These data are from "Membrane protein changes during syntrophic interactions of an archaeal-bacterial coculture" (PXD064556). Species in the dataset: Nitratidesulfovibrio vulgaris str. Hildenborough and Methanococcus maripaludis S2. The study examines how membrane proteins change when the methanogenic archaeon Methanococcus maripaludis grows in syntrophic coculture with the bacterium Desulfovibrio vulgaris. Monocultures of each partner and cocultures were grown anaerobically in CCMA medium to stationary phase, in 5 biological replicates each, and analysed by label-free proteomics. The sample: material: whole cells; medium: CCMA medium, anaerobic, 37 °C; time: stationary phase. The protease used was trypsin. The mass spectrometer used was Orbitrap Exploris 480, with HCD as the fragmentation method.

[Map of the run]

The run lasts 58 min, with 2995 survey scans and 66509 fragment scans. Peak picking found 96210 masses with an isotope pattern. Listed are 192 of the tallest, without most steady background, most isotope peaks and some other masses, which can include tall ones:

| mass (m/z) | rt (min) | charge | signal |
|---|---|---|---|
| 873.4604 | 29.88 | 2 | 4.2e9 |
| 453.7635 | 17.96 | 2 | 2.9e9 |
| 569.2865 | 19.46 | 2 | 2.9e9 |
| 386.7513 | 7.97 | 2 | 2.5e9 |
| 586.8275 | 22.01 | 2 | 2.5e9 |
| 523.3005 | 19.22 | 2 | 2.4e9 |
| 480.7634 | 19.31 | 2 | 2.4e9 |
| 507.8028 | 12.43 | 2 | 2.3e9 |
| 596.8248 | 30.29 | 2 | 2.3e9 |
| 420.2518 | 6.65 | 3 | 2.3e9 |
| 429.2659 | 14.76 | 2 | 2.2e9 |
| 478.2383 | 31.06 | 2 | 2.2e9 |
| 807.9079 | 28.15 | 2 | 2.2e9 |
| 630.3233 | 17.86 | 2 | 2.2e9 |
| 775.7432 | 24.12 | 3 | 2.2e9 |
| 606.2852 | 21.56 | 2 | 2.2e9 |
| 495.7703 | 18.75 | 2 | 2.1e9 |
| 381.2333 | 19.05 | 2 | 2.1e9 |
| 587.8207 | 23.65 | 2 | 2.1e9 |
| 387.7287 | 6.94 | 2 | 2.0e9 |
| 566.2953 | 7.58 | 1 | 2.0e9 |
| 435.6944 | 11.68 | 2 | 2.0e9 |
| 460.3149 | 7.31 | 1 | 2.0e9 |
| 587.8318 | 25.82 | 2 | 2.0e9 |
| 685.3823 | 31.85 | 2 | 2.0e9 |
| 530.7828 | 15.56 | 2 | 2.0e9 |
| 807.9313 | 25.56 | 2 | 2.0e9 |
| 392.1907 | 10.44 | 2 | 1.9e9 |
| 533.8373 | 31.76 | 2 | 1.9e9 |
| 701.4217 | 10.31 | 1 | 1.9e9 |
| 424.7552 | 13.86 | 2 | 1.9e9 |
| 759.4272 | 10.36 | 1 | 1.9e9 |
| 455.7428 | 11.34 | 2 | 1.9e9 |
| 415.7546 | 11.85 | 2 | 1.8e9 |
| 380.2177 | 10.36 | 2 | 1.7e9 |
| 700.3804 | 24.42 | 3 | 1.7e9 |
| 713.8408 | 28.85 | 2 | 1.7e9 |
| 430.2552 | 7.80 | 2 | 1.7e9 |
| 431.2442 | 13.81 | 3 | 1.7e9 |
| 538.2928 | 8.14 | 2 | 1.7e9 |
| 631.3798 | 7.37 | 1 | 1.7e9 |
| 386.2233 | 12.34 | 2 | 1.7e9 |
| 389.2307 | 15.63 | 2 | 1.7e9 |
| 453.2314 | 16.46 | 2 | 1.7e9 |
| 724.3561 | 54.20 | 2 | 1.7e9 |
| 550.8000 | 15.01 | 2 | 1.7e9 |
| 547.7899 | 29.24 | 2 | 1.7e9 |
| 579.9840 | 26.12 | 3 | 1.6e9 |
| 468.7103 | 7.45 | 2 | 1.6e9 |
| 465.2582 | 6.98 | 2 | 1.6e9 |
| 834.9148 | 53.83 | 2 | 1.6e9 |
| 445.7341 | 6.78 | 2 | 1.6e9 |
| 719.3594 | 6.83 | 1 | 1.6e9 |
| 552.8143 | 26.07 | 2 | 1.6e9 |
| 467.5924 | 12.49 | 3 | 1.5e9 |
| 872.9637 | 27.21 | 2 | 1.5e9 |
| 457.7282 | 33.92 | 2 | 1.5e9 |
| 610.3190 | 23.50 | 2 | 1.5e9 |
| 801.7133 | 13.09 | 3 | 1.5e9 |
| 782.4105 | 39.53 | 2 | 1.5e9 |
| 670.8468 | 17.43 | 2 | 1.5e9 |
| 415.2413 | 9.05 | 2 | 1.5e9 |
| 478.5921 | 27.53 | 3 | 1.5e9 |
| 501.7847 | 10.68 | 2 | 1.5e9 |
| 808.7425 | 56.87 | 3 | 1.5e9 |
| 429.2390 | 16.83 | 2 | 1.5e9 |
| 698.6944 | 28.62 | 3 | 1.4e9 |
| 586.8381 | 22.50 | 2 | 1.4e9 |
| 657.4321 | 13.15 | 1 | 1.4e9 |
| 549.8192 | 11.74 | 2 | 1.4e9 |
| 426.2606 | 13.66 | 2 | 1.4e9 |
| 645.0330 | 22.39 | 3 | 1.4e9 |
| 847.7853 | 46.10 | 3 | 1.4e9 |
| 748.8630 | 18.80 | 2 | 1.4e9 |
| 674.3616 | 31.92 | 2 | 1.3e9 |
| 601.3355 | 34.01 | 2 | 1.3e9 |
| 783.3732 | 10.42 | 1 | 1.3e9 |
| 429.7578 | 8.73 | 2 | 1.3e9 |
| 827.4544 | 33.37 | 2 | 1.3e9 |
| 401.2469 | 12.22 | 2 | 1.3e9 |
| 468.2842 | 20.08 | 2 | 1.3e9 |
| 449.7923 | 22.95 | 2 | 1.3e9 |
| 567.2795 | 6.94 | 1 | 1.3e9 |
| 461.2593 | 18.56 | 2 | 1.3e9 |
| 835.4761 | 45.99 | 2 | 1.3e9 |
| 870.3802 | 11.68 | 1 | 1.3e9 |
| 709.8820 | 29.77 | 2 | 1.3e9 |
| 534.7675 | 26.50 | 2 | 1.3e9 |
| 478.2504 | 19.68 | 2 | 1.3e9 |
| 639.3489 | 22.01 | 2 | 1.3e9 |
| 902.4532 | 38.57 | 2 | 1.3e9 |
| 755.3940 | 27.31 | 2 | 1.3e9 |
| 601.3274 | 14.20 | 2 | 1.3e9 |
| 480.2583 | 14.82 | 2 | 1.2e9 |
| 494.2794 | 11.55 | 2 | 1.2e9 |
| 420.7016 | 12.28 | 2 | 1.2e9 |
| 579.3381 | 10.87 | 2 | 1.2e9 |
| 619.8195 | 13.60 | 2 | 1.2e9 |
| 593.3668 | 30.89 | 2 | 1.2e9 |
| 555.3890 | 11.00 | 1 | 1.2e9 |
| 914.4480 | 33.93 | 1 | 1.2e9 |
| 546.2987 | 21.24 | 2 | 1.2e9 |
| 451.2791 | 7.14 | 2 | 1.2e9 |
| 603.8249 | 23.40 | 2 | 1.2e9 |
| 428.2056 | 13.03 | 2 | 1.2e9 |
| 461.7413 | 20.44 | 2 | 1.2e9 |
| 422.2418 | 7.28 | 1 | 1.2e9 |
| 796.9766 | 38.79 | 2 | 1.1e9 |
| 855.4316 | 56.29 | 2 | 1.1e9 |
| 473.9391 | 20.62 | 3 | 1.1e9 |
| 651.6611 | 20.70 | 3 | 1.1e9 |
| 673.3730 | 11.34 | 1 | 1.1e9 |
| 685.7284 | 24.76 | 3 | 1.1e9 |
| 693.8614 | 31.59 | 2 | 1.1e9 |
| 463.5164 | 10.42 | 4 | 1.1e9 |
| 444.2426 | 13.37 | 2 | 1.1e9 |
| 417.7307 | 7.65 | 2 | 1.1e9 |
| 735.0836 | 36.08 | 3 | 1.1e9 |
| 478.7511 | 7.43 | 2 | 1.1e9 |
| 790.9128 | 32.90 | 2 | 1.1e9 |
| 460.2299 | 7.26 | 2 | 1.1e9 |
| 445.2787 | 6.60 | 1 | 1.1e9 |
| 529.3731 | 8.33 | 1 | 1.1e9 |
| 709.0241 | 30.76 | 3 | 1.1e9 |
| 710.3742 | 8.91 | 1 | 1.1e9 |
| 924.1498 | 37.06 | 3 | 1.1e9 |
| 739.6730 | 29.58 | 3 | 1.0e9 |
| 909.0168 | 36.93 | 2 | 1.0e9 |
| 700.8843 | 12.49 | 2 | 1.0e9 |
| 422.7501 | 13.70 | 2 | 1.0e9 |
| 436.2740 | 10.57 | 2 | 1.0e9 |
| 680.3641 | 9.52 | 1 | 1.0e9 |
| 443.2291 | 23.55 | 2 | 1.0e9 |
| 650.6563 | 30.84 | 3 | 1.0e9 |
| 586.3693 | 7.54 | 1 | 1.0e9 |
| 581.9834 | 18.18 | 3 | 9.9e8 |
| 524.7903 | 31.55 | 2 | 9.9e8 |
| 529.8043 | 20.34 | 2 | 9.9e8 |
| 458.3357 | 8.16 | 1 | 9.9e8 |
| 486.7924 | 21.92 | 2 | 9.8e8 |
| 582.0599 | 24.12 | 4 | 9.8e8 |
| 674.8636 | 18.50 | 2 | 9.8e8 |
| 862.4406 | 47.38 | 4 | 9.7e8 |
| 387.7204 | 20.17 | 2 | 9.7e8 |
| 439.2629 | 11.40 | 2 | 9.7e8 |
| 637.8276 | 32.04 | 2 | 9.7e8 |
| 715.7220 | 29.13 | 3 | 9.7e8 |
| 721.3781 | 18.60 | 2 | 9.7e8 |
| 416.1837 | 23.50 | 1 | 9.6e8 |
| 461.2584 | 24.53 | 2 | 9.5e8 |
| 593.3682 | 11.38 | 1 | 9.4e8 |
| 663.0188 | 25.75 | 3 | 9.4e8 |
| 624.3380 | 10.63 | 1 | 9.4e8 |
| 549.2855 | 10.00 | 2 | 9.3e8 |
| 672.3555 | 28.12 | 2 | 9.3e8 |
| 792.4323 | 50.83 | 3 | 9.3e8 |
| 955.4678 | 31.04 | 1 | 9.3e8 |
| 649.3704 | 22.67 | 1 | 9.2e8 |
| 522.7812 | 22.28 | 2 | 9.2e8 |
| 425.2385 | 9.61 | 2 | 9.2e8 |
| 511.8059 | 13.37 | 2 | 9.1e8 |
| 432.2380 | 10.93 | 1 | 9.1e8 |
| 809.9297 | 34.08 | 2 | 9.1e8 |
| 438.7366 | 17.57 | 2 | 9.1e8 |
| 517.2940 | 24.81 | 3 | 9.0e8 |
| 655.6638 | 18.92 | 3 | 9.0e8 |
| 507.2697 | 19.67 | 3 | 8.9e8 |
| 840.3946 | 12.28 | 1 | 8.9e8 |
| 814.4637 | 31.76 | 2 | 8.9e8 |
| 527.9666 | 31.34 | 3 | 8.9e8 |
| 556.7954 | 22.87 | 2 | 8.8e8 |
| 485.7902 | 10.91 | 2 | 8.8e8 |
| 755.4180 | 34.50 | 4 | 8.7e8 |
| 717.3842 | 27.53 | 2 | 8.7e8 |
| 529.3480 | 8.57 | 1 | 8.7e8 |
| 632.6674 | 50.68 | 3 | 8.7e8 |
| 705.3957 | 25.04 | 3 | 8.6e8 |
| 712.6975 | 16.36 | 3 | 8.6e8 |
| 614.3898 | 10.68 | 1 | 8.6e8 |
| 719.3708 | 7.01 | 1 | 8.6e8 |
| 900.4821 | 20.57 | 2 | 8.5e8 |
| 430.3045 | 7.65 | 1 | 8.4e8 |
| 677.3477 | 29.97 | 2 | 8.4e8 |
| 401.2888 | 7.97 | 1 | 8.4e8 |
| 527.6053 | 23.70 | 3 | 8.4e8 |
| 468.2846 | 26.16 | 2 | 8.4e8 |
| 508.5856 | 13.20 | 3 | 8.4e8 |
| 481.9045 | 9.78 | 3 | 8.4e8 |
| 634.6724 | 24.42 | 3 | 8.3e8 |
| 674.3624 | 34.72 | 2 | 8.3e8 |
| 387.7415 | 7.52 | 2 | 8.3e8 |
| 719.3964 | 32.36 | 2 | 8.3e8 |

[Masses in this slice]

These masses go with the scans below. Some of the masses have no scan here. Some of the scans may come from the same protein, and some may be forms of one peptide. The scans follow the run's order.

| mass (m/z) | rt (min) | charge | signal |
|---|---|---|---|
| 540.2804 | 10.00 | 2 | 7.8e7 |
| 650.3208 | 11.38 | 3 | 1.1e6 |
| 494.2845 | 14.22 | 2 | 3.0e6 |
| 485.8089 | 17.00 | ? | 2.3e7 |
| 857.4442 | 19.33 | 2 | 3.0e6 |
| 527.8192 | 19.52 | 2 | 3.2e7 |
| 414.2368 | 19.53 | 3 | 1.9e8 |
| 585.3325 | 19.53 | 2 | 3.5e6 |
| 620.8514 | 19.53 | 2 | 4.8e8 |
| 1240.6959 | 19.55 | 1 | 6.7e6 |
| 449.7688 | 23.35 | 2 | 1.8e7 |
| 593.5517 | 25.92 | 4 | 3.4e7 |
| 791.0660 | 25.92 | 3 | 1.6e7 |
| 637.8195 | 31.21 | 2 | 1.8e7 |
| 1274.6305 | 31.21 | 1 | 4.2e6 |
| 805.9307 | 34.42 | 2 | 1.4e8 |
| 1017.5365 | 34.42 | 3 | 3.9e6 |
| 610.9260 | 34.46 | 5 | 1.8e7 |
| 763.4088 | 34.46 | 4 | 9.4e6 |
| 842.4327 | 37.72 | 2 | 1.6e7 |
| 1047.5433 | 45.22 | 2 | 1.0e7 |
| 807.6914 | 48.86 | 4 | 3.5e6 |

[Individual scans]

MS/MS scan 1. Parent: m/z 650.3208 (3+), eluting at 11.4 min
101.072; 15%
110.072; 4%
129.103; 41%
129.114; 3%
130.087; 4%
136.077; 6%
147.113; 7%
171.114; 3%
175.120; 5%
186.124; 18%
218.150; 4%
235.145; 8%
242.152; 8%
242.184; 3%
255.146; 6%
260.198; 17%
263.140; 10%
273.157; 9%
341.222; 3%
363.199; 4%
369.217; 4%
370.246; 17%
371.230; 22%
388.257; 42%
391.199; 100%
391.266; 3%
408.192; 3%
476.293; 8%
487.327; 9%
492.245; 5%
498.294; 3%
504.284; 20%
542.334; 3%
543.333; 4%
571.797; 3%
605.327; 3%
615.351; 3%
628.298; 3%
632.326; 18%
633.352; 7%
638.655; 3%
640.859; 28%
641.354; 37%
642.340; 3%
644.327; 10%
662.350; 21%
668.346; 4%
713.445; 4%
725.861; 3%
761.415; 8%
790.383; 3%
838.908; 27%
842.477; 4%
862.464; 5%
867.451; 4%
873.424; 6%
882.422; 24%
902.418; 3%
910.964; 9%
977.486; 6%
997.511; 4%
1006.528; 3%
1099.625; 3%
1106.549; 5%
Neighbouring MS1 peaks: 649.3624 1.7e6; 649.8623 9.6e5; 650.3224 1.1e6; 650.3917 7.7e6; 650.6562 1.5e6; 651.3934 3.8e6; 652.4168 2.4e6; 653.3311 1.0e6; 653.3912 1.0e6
Ion assignments: y1 175.120 | y3 363.199 | y4 492.245 | y5 605.327 | y6 662.350 | y7 761.415 | y8 862.464 | y9 977.486 | y10 1106.549 | y12++ 668.346 | y13++ 725.861 | y14++ 790.383 | y15++ 838.908 | y16++ 882.422 | b2 186.124 | b3 273.157 | y16-H2O++ 873.424 | b3-H2O 255.146 | precursor-H2O+++ 644.327 | internal TVGL 371.230 | imm. R 129.114
Top candidate: GKSPEDTKEDTVGLETSR, probability 0.99
Protein: Related to iron-sulfur flavoprotein of Methanosarcina thermophila (MMP0911, Q6LYS7, Methanococcus maripaludis)

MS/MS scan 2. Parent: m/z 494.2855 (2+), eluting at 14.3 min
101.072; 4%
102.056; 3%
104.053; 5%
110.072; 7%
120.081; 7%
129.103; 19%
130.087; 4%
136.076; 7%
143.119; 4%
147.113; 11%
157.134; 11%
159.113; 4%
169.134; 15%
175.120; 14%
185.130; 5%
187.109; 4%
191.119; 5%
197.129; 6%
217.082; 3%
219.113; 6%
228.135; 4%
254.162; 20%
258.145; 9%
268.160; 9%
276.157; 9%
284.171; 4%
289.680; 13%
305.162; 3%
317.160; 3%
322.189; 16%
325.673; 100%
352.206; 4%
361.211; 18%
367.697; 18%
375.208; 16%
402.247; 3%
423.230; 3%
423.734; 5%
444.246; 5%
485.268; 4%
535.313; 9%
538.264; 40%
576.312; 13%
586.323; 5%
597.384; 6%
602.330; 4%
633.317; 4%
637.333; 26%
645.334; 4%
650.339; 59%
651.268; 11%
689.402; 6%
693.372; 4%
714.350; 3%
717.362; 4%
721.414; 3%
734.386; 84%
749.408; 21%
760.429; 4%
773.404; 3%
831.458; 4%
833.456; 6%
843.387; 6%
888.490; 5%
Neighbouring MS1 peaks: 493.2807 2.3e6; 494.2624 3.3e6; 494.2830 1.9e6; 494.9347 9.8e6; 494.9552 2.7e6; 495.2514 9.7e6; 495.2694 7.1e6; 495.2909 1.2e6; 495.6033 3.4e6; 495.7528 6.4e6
Ion assignments: y1 175.120 | y6 576.312 | y7 689.402 | y8 760.429 | y9 831.458 | y10 888.490 | b3 228.135 | a2 129.103 | precursor-H2O++ 485.268
Top candidate: VGAAISVGASR, probability 0.90
Protein: Related to iron-sulfur flavoprotein of Methanosarcina thermophila (MMP0911, Q6LYS7, Methanococcus maripaludis)
Looks chimeric with: LRQHDVPVSEFR (3+, m/z 494.93): y2 322.189 | b4 535.313 | y4 538.264 | y5 637.333 | b5 650.339 | y6 734.386 | b6 749.408 | y7 833.456

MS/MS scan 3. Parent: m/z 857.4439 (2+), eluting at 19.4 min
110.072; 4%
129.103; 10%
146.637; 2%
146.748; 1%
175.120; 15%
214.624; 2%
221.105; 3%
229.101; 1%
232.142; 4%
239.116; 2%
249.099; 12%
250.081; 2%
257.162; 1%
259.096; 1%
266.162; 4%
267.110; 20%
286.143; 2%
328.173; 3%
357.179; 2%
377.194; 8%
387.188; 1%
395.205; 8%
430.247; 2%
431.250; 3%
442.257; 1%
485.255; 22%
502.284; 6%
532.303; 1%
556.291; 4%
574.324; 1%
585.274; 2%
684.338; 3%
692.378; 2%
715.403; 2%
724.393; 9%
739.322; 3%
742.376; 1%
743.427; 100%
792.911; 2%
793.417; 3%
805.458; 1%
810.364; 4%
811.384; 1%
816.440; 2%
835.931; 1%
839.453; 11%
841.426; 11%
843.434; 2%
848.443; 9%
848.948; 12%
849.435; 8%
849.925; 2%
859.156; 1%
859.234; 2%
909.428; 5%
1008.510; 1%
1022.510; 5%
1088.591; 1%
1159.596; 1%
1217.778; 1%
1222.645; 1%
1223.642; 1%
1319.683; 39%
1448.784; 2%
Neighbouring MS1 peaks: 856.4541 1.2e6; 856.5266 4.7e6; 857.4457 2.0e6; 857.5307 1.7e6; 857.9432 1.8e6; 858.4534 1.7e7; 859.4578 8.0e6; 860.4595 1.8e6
Ion assignments: no assignments
Top candidate: not identified

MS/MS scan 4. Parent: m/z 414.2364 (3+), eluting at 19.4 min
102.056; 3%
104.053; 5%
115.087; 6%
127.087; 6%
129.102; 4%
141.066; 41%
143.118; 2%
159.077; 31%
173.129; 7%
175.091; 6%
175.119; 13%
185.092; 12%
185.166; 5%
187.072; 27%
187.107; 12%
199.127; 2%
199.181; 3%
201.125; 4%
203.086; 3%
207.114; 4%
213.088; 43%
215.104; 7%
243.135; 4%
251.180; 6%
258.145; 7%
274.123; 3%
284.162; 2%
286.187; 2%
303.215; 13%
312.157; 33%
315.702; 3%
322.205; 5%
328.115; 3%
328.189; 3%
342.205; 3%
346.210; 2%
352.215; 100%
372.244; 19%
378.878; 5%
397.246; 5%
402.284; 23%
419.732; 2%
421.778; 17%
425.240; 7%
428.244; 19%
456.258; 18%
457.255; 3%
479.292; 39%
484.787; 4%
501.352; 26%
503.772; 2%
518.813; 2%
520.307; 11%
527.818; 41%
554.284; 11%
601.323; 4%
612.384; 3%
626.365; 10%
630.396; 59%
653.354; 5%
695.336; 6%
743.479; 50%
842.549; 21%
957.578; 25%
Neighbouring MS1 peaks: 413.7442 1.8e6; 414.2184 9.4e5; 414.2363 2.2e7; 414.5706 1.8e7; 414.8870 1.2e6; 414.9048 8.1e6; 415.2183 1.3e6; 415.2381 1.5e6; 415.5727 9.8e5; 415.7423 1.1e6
Ion assignments: y1 175.119 | y2 303.215 | y3 402.284 | y4 501.352 | y4++ 251.180 | y5 630.396 | y5++ 315.702 | y6 743.479 | y6++ 372.244 | y7 842.549 | y7++ 421.778 | y8 957.578 | y8++ 479.292 | y9++ 527.818 | y9+++ 352.215 | b2 187.072 | y2-NH3 286.187 | y5-H2O 612.384 | y9-H2O++ 518.813 | a2 159.077 | internal DP-CO 185.092 | internal DV-CO 187.107 | internal DP 213.088 | internal DV 215.104 | internal IE 243.135 | internal PDV 312.157 | internal DPD 328.115 | internal DVI 328.189 | internal VIE 342.205 | internal PDVI 425.240 | internal PDVIE 554.284 | internal PDVIEV 653.354 | imm. E 102.056
Top candidate: ADPDVIEVVKR, probability 0.99
Protein: Methyl-coenzyme M reductase subunit gamma (mcrG, Q6LWZ6, Methanococcus maripaludis)

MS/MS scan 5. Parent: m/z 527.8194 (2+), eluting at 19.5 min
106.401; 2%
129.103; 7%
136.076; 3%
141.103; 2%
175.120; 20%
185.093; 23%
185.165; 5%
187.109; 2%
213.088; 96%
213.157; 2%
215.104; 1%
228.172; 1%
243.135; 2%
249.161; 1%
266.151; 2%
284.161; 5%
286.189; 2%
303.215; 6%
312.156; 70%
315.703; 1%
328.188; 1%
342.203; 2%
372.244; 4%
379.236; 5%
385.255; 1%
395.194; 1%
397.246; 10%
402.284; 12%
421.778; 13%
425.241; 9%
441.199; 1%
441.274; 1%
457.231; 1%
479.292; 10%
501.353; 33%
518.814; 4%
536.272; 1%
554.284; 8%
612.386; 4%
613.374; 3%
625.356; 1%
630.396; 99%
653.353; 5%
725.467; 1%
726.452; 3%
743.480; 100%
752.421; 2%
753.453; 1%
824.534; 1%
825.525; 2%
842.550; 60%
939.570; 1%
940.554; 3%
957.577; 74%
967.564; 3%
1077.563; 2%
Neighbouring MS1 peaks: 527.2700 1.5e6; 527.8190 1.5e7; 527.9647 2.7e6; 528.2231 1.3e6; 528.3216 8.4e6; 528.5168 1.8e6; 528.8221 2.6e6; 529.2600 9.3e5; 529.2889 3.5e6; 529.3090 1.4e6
Compared with scan 4, the neutral mass is about 186.06 Da lighter. The two peak together, so the shorter may have broken off the longer in the ion source. Shared peaks include that scan's y5, y5++, y6, y6++, y7, y7++, y8 and y8++.
Ion assignments: y1 175.120 | y2 303.215 | y3 402.284 | y4 501.353 | y5 630.396 | y5++ 315.703 | y6 743.480 | y6++ 372.244 | y7 842.550 | y7++ 421.778 | y8 957.577 | y8++ 479.292 | b2 213.088 | b3 312.156 | b4 425.241 | b5 554.284 | b6 653.353 | b7 752.421 | y2-NH3 286.189 | y3-NH3 385.255 | y5-H2O 612.386 | y5-NH3 613.374 | y6-H2O 725.467 | y6-NH3 726.452 | y7-H2O 824.534 | y7-NH3 825.525 | y8-H2O 939.570 | y8-NH3 940.554 | b5-H2O 536.272 | a2 185.093 | a3 284.161 | a4 397.246 | a6 625.356 | precursor-H2O++ 518.814 | internal DV-CO 187.109 | internal DV 215.104 | internal VK 228.172 | internal IE 243.135 | internal DVI 328.188 | internal VIE 342.203 | internal VIEV 441.274 | internal DVIE 457.231
Top candidate: PDVIEVVKR, probability 0.99
Protein: Methyl-coenzyme M reductase subunit gamma (mcrG, Q6LWZ6, Methanococcus maripaludis)

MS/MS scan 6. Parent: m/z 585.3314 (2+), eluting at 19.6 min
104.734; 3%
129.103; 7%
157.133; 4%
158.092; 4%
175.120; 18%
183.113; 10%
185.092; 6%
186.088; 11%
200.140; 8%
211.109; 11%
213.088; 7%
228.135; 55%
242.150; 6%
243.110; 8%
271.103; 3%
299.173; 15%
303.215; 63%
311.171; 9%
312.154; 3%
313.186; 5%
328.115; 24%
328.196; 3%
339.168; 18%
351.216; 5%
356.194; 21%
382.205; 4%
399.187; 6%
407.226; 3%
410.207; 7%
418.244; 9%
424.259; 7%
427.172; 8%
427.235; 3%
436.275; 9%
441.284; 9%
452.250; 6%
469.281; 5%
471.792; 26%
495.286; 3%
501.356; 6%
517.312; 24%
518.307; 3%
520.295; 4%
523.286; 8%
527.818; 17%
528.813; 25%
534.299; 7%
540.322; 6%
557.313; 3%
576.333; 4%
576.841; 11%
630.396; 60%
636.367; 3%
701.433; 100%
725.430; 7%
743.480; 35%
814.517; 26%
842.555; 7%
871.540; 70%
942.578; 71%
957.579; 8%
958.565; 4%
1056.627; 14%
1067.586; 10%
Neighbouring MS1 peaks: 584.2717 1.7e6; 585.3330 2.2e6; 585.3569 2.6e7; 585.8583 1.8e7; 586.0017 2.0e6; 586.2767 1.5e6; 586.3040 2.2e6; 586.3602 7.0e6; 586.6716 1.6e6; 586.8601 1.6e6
Against scan 4, this peptide measures about 71.04 Da lighter. The two peak together, so the shorter may have broken off the longer in the ion source. Shared peaks include that scan's y1, y2, y4, y5, y6, y7, y8 and y9++.
Ion assignments: y1 175.120 | y2 303.215 | y4 501.356 | y5 630.396 | y6 743.480 | y7 842.555 | y8 957.579 | y9++ 527.818 | b2 213.088 | b3 328.115 | y1-NH3 158.092 | a2 185.092 | internal PDV 312.154
Top candidate: DPDVIEVVKR, probability 0.99
Protein: Methyl-coenzyme M reductase subunit gamma (mcrG, Q6LWZ6, Methanococcus maripaludis)

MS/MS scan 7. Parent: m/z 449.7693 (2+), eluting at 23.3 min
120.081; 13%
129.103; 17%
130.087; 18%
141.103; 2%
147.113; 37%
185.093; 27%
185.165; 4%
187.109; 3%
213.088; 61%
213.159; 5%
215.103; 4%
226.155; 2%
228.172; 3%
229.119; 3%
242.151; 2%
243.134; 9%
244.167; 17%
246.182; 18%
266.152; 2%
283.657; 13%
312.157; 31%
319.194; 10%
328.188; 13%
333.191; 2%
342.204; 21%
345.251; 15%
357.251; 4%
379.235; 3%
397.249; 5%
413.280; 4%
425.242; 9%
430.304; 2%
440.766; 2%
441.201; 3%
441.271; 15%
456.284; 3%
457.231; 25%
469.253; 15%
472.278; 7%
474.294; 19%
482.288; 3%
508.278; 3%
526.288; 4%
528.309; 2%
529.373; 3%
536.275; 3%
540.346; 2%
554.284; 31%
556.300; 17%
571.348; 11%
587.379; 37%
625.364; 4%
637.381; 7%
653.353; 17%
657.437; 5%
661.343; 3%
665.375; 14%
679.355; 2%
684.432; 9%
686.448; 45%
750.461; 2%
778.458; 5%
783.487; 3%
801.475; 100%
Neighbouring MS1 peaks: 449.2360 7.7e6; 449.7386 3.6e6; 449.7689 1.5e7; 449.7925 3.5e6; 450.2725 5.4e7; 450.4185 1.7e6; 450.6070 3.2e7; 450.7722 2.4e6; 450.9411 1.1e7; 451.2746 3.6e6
Against scan 5, this peptide measures about 156.10 Da lighter. Recurring here: that scan's b2, b3, b4, b5 and b6. Moved by the same mass: that scan's y2 to 147.113 (y1 here), y3 to 246.182 (y2 here), y4 to 345.251 (y3 here), y5 to 474.294 (y4 here), y6 to 587.379 (y5 here).
Ion assignments: y1 147.113 | y2 246.182 | y3 345.251 | y4 474.294 | y5 587.379 | y6 686.448 | y7 801.475 | b2 213.088 | b3 312.157 | b4 425.242 | b5 554.284 | b6 653.353 | y1-H2O 129.103 | y1-NH3 130.087 | y2-H2O 228.172 | y4-H2O 456.284 | b5-H2O 536.275 | a2 185.093 | a4 397.249 | a5 526.288 | precursor-H2O++ 440.766 | internal VI-CO 185.165 | internal DV-CO 187.109 | internal VI 213.159 | internal DV 215.103 | internal EV 229.119 | internal IE 243.134 | internal DVI 328.188 | internal VIE 342.204 | internal VIEV 441.271 | internal DVIE 457.231
Top candidate: PDVIEVVK, probability 0.99
Protein: Methyl-coenzyme M reductase subunit gamma (mcrG, Q6LWZ6, Methanococcus maripaludis)

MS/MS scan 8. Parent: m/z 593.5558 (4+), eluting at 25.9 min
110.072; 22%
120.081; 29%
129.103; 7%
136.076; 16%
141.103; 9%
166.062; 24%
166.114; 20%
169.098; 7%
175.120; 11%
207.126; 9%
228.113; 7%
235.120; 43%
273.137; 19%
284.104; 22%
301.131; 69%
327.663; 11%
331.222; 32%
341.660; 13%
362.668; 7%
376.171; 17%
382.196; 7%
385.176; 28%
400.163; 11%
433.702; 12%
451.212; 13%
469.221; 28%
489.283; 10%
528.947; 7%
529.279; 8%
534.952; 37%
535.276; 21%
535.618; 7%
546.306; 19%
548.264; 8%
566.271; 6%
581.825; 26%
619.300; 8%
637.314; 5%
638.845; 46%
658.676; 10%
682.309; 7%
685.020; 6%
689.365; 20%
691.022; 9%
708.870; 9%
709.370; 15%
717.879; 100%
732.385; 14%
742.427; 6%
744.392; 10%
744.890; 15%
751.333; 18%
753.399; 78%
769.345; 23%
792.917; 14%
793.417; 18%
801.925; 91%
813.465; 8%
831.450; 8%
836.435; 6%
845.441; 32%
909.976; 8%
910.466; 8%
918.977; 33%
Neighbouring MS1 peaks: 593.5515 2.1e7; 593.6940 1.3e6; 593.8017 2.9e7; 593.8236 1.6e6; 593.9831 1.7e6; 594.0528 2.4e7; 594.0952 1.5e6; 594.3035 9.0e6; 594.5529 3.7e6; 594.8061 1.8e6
Ion assignments: y1 175.120 | y2 331.222 | y2++ 166.114 | y8++ 489.283 | y9++ 546.306 | y10++ 581.825 | y11++ 638.845 | y12++ 689.365 | y13++ 717.879 | y14++ 753.399 | y15++ 801.925 | y15+++ 534.952 | y16++ 845.441 | y17++ 918.977 | y18+++ 658.676 | y19+++ 691.022 | b2 301.131 | b5 682.309 | b5++ 341.660 | b6 769.345 | b6++ 385.176 | b7++ 433.702 | b8++ 469.221 | y6-NH3 742.427 | y7-NH3 813.465 | y13-H2O++ 708.870 | y13-NH3++ 709.370 | y14-H2O++ 744.392 | y14-NH3++ 744.890 | y15-H2O++ 792.917 | y15-NH3++ 793.417 | y16-H2O++ 836.435 | y17-H2O++ 909.976 | y17-NH3++ 910.466 | b6-H2O 751.333 | b6-H2O++ 376.171 | a2 273.137 | internal PA-CO 141.103 | internal PA 169.098 | internal HP-CO 207.126 | internal HP 235.120 | internal PHFSP 566.271 | internal PHFSPA 637.314 | imm. H 110.072 | imm. F 120.081 | imm. Y 136.076
Top candidate: YHPHFSPAGTNANFASIIDRR, probability 0.90
Protein: Diaminopimelate epimerase (dapF, Q72AX3, Nitratidesulfovibrio vulgaris)

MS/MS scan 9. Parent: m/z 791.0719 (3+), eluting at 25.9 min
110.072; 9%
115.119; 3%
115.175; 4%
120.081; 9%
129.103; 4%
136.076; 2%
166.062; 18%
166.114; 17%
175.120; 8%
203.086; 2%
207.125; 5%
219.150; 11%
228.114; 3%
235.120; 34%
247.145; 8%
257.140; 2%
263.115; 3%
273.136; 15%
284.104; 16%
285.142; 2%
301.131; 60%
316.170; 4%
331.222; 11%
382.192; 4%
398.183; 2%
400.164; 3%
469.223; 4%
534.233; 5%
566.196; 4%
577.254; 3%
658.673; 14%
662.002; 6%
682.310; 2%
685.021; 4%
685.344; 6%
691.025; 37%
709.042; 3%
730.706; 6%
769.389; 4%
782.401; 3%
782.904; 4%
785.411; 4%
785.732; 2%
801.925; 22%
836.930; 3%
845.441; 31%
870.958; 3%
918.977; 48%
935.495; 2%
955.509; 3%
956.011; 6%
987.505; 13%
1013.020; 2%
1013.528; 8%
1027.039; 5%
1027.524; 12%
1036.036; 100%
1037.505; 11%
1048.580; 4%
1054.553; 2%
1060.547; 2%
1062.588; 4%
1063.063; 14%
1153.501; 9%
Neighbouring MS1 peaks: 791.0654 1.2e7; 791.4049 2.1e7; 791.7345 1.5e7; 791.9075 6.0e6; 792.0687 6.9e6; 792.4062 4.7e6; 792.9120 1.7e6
The same neutral mass as scan 8, in a different charge state and at about the same time. The peaks in common include that scan's y1, y2, y2++, y15++, y16++, y17++, y18+++ and y19+++.
Ion assignments: y1 175.120 | y2 331.222 | y2++ 166.114 | y15++ 801.925 | y16++ 845.441 | y17++ 918.977 | y18++ 987.505 | y18+++ 658.673 | y19++ 1036.036 | y19+++ 691.025 | b2 301.131 | b3 398.183 | b5 682.310 | b8++ 469.223 | y16-NH3++ 836.930 | y19-NH3++ 1027.524 | a2 273.136 | internal HP-CO 207.125 | internal HP 235.120 | internal PHF 382.192 | imm. H 110.072 | imm. F 120.081 | imm. Y 136.076
Top candidate: YHPHFSPAGTNANFASIIDRR, probability 0.90
Protein: Diaminopimelate epimerase (dapF, Q72AX3, Nitratidesulfovibrio vulgaris)
Looks chimeric with: FRDDIAQLTPYSR (2+, m/z 791.41): b4 534.233 | y8 935.495 | y9 1048.580 | b9 1060.547

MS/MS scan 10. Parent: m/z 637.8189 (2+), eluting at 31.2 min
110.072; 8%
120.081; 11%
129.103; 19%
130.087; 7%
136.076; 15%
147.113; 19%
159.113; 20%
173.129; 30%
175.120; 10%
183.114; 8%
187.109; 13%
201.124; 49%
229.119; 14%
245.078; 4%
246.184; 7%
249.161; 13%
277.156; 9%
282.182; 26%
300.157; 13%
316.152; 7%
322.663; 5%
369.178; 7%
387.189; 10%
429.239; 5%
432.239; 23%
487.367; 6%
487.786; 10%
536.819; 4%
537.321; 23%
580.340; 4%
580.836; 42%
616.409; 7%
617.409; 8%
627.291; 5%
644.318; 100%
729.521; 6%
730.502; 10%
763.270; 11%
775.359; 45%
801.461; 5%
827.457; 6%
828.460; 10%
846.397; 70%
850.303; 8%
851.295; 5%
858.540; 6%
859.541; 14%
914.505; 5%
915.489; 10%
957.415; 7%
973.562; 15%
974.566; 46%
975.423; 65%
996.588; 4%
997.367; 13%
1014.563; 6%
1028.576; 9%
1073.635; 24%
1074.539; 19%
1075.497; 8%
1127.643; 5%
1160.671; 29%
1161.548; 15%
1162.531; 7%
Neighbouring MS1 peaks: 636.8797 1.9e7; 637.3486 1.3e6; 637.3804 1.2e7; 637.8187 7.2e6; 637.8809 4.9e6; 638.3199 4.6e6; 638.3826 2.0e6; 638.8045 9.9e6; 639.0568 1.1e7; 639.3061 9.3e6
Ion assignments: y1 175.120 | y3 432.239 | y5 644.318 | y5++ 322.663 | y6 775.359 | y7 846.397 | y10 1161.548 | b2 201.124 | b4 429.239 | y5-NH3 627.291 | b2-H2O 183.114 | b3-H2O 282.182 | a2 173.129 | internal SV-CO 159.113 | internal SV 187.109 | internal VE 229.119 | internal VEA 300.157 | internal SVE 316.152 | internal SVEA 387.189
Top candidate: LSVEAMPDWAR, probability 0.99
Protein: Diaminopimelate epimerase (dapF, Q72AX3, Nitratidesulfovibrio vulgaris)

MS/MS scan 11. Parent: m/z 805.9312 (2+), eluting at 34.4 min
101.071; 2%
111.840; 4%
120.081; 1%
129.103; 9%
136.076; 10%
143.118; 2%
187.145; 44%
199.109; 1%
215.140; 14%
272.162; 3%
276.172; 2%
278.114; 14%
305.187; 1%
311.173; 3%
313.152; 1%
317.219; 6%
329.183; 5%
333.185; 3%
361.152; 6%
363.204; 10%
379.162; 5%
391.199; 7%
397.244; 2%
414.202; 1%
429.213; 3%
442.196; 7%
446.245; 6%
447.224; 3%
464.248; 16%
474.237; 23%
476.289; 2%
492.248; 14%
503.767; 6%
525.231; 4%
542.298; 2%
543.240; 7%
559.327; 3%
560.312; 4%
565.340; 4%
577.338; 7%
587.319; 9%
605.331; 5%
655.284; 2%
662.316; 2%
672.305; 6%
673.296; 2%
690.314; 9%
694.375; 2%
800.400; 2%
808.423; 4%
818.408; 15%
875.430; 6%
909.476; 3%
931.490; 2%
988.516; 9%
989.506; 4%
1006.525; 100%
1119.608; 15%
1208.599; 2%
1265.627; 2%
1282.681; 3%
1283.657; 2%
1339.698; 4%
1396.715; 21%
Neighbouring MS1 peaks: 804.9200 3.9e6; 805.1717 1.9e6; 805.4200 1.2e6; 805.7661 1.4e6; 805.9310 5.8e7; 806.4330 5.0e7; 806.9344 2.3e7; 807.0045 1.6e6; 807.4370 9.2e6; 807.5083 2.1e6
Ion assignments: y3 317.219 | y5 565.340 | y6 694.375 | y7 808.423 | y8 909.476 | y9 1006.525 | y9++ 503.767 | y10 1119.608 | y10++ 560.312 | y11 1282.681 | y12 1339.698 | y13 1396.715 | b2 215.140 | b3 272.162 | b4 329.183 | b5 492.248 | b6 605.331 | y9-H2O 988.516 | y9-NH3 989.506 | b4-H2O 311.173 | b5-H2O 474.237 | b6-H2O 587.319 | a2 187.145 | a6 577.338 | internal PT 199.109 | internal FK 276.172 | internal GGY 278.114 | internal PTN 313.152 | internal LGGY 391.199 | internal PTNE 442.196 | internal PTNET 543.240 | internal PTNETF 690.314 | imm. F 120.081 | imm. Y 136.076
Top candidate: TLGGYIPTNETFKGL, probability 0.99
Protein: Methyl-coenzyme M reductase subunit gamma (mcrG, Q6LWZ6, Methanococcus maripaludis)

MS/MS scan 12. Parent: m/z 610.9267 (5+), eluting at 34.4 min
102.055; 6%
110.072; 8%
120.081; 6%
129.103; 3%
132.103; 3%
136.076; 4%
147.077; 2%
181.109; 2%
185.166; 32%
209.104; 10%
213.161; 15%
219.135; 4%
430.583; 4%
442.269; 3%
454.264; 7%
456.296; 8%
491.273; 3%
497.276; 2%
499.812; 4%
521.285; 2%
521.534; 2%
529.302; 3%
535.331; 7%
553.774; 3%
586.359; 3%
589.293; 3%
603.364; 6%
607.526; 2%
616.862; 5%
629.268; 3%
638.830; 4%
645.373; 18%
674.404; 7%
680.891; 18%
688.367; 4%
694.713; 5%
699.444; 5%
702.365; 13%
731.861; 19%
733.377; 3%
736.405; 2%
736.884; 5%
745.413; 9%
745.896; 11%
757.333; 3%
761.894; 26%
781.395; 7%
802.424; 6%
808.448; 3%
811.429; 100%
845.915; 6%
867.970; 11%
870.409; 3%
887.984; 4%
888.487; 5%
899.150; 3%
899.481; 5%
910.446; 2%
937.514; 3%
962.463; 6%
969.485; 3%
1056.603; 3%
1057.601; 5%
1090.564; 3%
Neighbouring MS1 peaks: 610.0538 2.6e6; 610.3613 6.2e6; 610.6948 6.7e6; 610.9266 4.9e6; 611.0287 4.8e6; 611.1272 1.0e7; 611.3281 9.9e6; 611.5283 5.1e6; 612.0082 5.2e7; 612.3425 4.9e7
Ion assignments: y8++ 499.812 | y9++ 535.331 | y10++ 616.862 | y11++ 645.373 | y11+++ 430.583 | y12++ 680.891 | y12+++ 454.264 | y13++ 745.413 | y13+++ 497.276 | y16++ 887.984 | y17++ 937.514 | y19+++ 694.713 | y26+++ 899.150 | b2 209.104 | b6 629.268 | b8 757.333 | b9 870.409 | b10 969.485 | b11++ 553.774 | b12++ 589.293 | b13++ 638.830 | b15++ 731.861 | b16++ 781.395 | b17++ 845.915 | y13-H2O++ 736.405 | a2 181.109 | precursor-NH3^5 607.526 | imm. E 102.055 | imm. H 110.072 | imm. F 120.081 | imm. Y 136.076 | y16++ 13C 888.487 | y26+++ 13C 899.481
Top candidate: HAFGTDAGIVHAVADVEAGYAKVELTRPR, probability 0.99
Protein: Diaminopimelate epimerase (dapF, Q72AX3, Nitratidesulfovibrio vulgaris)
Looks chimeric with: KVGTTVIIEDVAFPIAR (3+, m/z 610.36): y4 456.296 | b6 586.359 | y5 603.364 | y6 674.404 | b7 699.444 | b10 1056.603

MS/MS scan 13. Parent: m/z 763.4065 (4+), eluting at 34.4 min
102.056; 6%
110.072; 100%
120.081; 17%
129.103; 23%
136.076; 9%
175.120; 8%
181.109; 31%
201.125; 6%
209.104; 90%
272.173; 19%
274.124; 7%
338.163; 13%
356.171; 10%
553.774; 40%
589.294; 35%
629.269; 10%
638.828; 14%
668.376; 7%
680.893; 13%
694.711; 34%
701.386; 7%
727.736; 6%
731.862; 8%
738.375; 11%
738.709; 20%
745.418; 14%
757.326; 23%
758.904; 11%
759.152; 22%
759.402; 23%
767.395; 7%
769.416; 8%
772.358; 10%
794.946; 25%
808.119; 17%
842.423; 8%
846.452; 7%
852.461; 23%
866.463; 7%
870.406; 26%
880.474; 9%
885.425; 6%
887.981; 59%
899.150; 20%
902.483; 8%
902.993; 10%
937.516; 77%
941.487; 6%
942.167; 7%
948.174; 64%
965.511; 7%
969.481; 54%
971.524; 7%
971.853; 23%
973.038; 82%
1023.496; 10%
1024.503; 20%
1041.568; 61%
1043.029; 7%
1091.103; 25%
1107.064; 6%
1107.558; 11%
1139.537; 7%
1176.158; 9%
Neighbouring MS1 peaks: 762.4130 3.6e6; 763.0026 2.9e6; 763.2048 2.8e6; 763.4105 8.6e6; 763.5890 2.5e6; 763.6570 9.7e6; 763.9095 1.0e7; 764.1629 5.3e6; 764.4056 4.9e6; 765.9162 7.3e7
The same neutral mass as scan 12, at another charge and at about the same time. The peaks in common include that scan's b13++, b15++, y12++, y13++, y16++, y17++, y19+++ and y26+++.
Ion assignments: y1 175.120 | y2 272.173 | y12++ 680.893 | y13++ 745.418 | y14++ 794.946 | y15++ 852.461 | y16++ 887.981 | y17++ 937.516 | y18++ 973.038 | y19++ 1041.568 | y19+++ 694.711 | y20++ 1091.103 | y20+++ 727.736 | y22++ 1176.158 | y23+++ 808.119 | y24+++ 846.452 | y26+++ 899.150 | y27+++ 948.174 | y28+++ 971.853 | b2 209.104 | b3 356.171 | b6 629.269 | b8 757.326 | b9 870.406 | b10 969.481 | b11++ 553.774 | b12++ 589.294 | b13++ 638.828 | b15++ 731.862 | b3-H2O 338.163 | a2 181.109 | a9 842.423 | a10 941.487 | precursor-H2O++++ 758.904 | precursor-NH3++++ 759.152 | imm. E 102.056 | imm. H 110.072 | imm. F 120.081 | imm. Y 136.076 | precursor-NH3++++ 13C 759.402
Top candidate: HAFGTDAGIVHAVADVEAGYAKVELTRPR, probability 0.99
Protein: Diaminopimelate epimerase (dapF, Q72AX3, Nitratidesulfovibrio vulgaris)

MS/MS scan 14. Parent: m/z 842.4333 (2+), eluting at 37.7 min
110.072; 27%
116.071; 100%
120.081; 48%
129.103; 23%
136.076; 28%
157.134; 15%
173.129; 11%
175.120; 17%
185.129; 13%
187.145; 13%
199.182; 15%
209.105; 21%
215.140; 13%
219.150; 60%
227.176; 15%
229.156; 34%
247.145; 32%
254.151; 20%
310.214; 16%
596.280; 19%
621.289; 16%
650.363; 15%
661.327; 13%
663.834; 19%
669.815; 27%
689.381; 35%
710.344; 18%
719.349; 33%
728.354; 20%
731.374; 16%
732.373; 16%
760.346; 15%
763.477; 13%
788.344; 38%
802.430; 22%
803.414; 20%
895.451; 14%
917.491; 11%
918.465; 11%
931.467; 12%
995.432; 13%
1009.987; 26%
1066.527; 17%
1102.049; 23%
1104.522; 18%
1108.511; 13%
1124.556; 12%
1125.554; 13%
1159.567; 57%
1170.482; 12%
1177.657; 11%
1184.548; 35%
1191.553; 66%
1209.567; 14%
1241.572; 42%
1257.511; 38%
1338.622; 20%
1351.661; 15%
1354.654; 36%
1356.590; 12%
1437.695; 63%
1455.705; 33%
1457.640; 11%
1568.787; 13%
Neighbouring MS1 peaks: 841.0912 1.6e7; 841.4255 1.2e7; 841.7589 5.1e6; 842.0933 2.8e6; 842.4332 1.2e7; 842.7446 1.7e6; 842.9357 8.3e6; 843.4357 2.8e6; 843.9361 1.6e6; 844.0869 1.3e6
Ion assignments: y1 116.071 | y2 229.156 | b2 247.145 | b7 788.344 | b11 1184.548 | b12 1241.572 | b12++ 621.289 | b13 1354.654 | b14 1455.705 | b14++ 728.354 | b15 1568.787 | a2 219.150 | a7 760.346 | internal LT-CO 187.145 | internal LT 215.140 | imm. H 110.072 | imm. F 120.081
Top candidate: VFSGEMHPEGLGLTLP, probability 0.90
Protein: Diaminopimelate epimerase (dapF, Q72AX3, Nitratidesulfovibrio vulgaris)

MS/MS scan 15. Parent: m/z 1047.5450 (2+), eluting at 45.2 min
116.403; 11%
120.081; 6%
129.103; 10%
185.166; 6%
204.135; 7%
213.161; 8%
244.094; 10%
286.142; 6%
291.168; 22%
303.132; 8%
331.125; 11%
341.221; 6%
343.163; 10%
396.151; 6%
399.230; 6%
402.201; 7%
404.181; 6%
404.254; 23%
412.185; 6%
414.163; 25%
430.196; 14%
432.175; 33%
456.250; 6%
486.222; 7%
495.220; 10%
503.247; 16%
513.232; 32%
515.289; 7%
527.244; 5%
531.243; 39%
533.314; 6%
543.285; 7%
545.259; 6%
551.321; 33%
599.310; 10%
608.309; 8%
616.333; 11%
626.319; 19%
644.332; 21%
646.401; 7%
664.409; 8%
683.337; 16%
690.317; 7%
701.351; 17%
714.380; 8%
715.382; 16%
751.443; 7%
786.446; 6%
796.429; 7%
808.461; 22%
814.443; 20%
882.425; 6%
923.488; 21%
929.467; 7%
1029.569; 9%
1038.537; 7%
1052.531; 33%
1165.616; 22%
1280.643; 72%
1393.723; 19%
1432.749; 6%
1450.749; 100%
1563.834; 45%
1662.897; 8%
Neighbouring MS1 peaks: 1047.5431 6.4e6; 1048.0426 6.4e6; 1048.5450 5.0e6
Ion assignments: y2 204.135 | y3 291.168 | y4 404.254 | y5 551.321 | y6 664.409 | y7 751.443 | y8 808.461 | y9 923.488 | y10 1052.531 | y11 1165.616 | y12 1280.643 | y13 1393.723 | y14 1450.749 | y15 1563.834 | y16 1662.897 | b4 303.132 | b5 432.175 | b6 531.243 | b7 644.332 | b8 701.351 | b10 929.467 | y1-H2O 129.103 | y5-H2O 533.314 | y6-H2O 646.401 | y14-H2O 1432.749 | b5-H2O 414.163 | b6-H2O 513.232 | b7-H2O 626.319 | b8-H2O 683.337 | b9-H2O 796.429 | a5 404.181 | a6 503.247 | a7 616.333 | precursor-H2O++ 1038.537 | internal VL-CO 185.166 | internal VL 213.161 | internal GGE 244.094 | internal GEV 286.142 | internal SGGE 331.125 | internal GGEV 343.163 | imm. F 120.081
Top candidate: TSGGEVLGIDIEDGSIFLSGK, probability 0.99
Protein: Diaminopimelate epimerase (dapF, Q72AX3, Nitratidesulfovibrio vulgaris)

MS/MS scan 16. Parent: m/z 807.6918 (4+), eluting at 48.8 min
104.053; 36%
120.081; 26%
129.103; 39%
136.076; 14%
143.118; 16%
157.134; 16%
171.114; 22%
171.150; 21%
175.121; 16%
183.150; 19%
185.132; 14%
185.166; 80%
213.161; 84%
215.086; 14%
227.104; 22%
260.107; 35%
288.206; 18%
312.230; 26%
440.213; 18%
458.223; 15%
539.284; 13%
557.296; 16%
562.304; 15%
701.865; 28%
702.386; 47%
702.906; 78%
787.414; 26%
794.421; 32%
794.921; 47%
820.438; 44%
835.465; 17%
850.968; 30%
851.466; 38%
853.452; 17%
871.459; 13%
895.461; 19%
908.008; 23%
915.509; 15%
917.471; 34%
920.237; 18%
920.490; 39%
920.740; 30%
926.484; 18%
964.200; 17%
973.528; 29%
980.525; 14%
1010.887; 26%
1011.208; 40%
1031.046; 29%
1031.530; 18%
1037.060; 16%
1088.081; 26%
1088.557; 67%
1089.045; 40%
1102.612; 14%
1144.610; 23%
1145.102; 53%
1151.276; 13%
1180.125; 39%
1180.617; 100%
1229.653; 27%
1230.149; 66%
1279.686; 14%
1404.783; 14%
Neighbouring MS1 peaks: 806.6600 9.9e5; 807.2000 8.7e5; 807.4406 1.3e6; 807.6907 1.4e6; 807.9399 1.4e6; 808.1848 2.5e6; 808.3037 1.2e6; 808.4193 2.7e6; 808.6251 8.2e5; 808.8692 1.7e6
Ion assignments: no assignments
Top candidate: unidentified

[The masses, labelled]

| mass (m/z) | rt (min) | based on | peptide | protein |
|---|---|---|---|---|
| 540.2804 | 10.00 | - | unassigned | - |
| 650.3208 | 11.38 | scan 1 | GKSPEDTKEDTVGLETSR | Related to iron-sulfur flavoprotein of Methanosarcina thermophila (Q6LYS7) |
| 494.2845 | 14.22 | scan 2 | VGAAISVGASR | Related to iron-sulfur flavoprotein of Methanosarcina thermophila (Q6LYS7) |
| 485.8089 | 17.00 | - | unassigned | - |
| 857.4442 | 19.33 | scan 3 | unassigned | - |
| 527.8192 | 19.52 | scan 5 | PDVIEVVKR | mcrG |
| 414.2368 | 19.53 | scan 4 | ADPDVIEVVKR | mcrG |
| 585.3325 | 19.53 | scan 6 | DPDVIEVVKR | mcrG |
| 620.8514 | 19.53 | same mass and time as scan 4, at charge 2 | ADPDVIEVVKR | mcrG |
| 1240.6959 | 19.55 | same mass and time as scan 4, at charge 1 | ADPDVIEVVKR | mcrG |
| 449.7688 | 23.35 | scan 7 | PDVIEVVK | mcrG |
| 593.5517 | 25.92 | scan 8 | YHPHFSPAGTNANFASIIDRR | dapF |
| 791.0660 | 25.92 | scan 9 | YHPHFSPAGTNANFASIIDRR | dapF |
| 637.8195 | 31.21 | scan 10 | LSVEAMPDWAR | dapF |
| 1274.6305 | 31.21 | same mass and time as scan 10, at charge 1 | LSVEAMPDWAR | dapF |
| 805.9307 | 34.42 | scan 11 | TLGGYIPTNETFKGL | mcrG |
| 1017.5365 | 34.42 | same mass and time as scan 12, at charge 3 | HAFGTDAGIVHAVADVEAGYAKVELTRPR | dapF |
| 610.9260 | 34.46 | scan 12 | HAFGTDAGIVHAVADVEAGYAKVELTRPR | dapF |
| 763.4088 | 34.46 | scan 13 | HAFGTDAGIVHAVADVEAGYAKVELTRPR | dapF |
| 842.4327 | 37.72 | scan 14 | VFSGEMHPEGLGLTLP | dapF |
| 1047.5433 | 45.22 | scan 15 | TSGGEVLGIDIEDGSIFLSGK | dapF |
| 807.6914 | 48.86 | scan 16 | unassigned | - |

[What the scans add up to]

- Scans 1 and 2: 2 peptides of Related to iron-sulfur flavoprotein of Methanosarcina thermophila (MMP0911, Q6LYS7, Methanococcus maripaludis). These scans cover residues 113-123 and 161-178 of its 193 residues.
- Scans 4, 5, 6, 7 and 11: 5 peptides of Methyl-coenzyme M reductase subunit gamma (mcrG, Q6LWZ6, Methanococcus maripaludis). These scans cover residues 230-240 and 246-260 of its 260 residues.
- Scans 8, 9, 10, 12, 13, 14 and 15: 5 peptides of Diaminopimelate epimerase (dapF, Q72AX3, Nitratidesulfovibrio vulgaris). These scans cover residues 30-40, 104-132, 180-200, 243-263 and 267-282 of its 282 residues.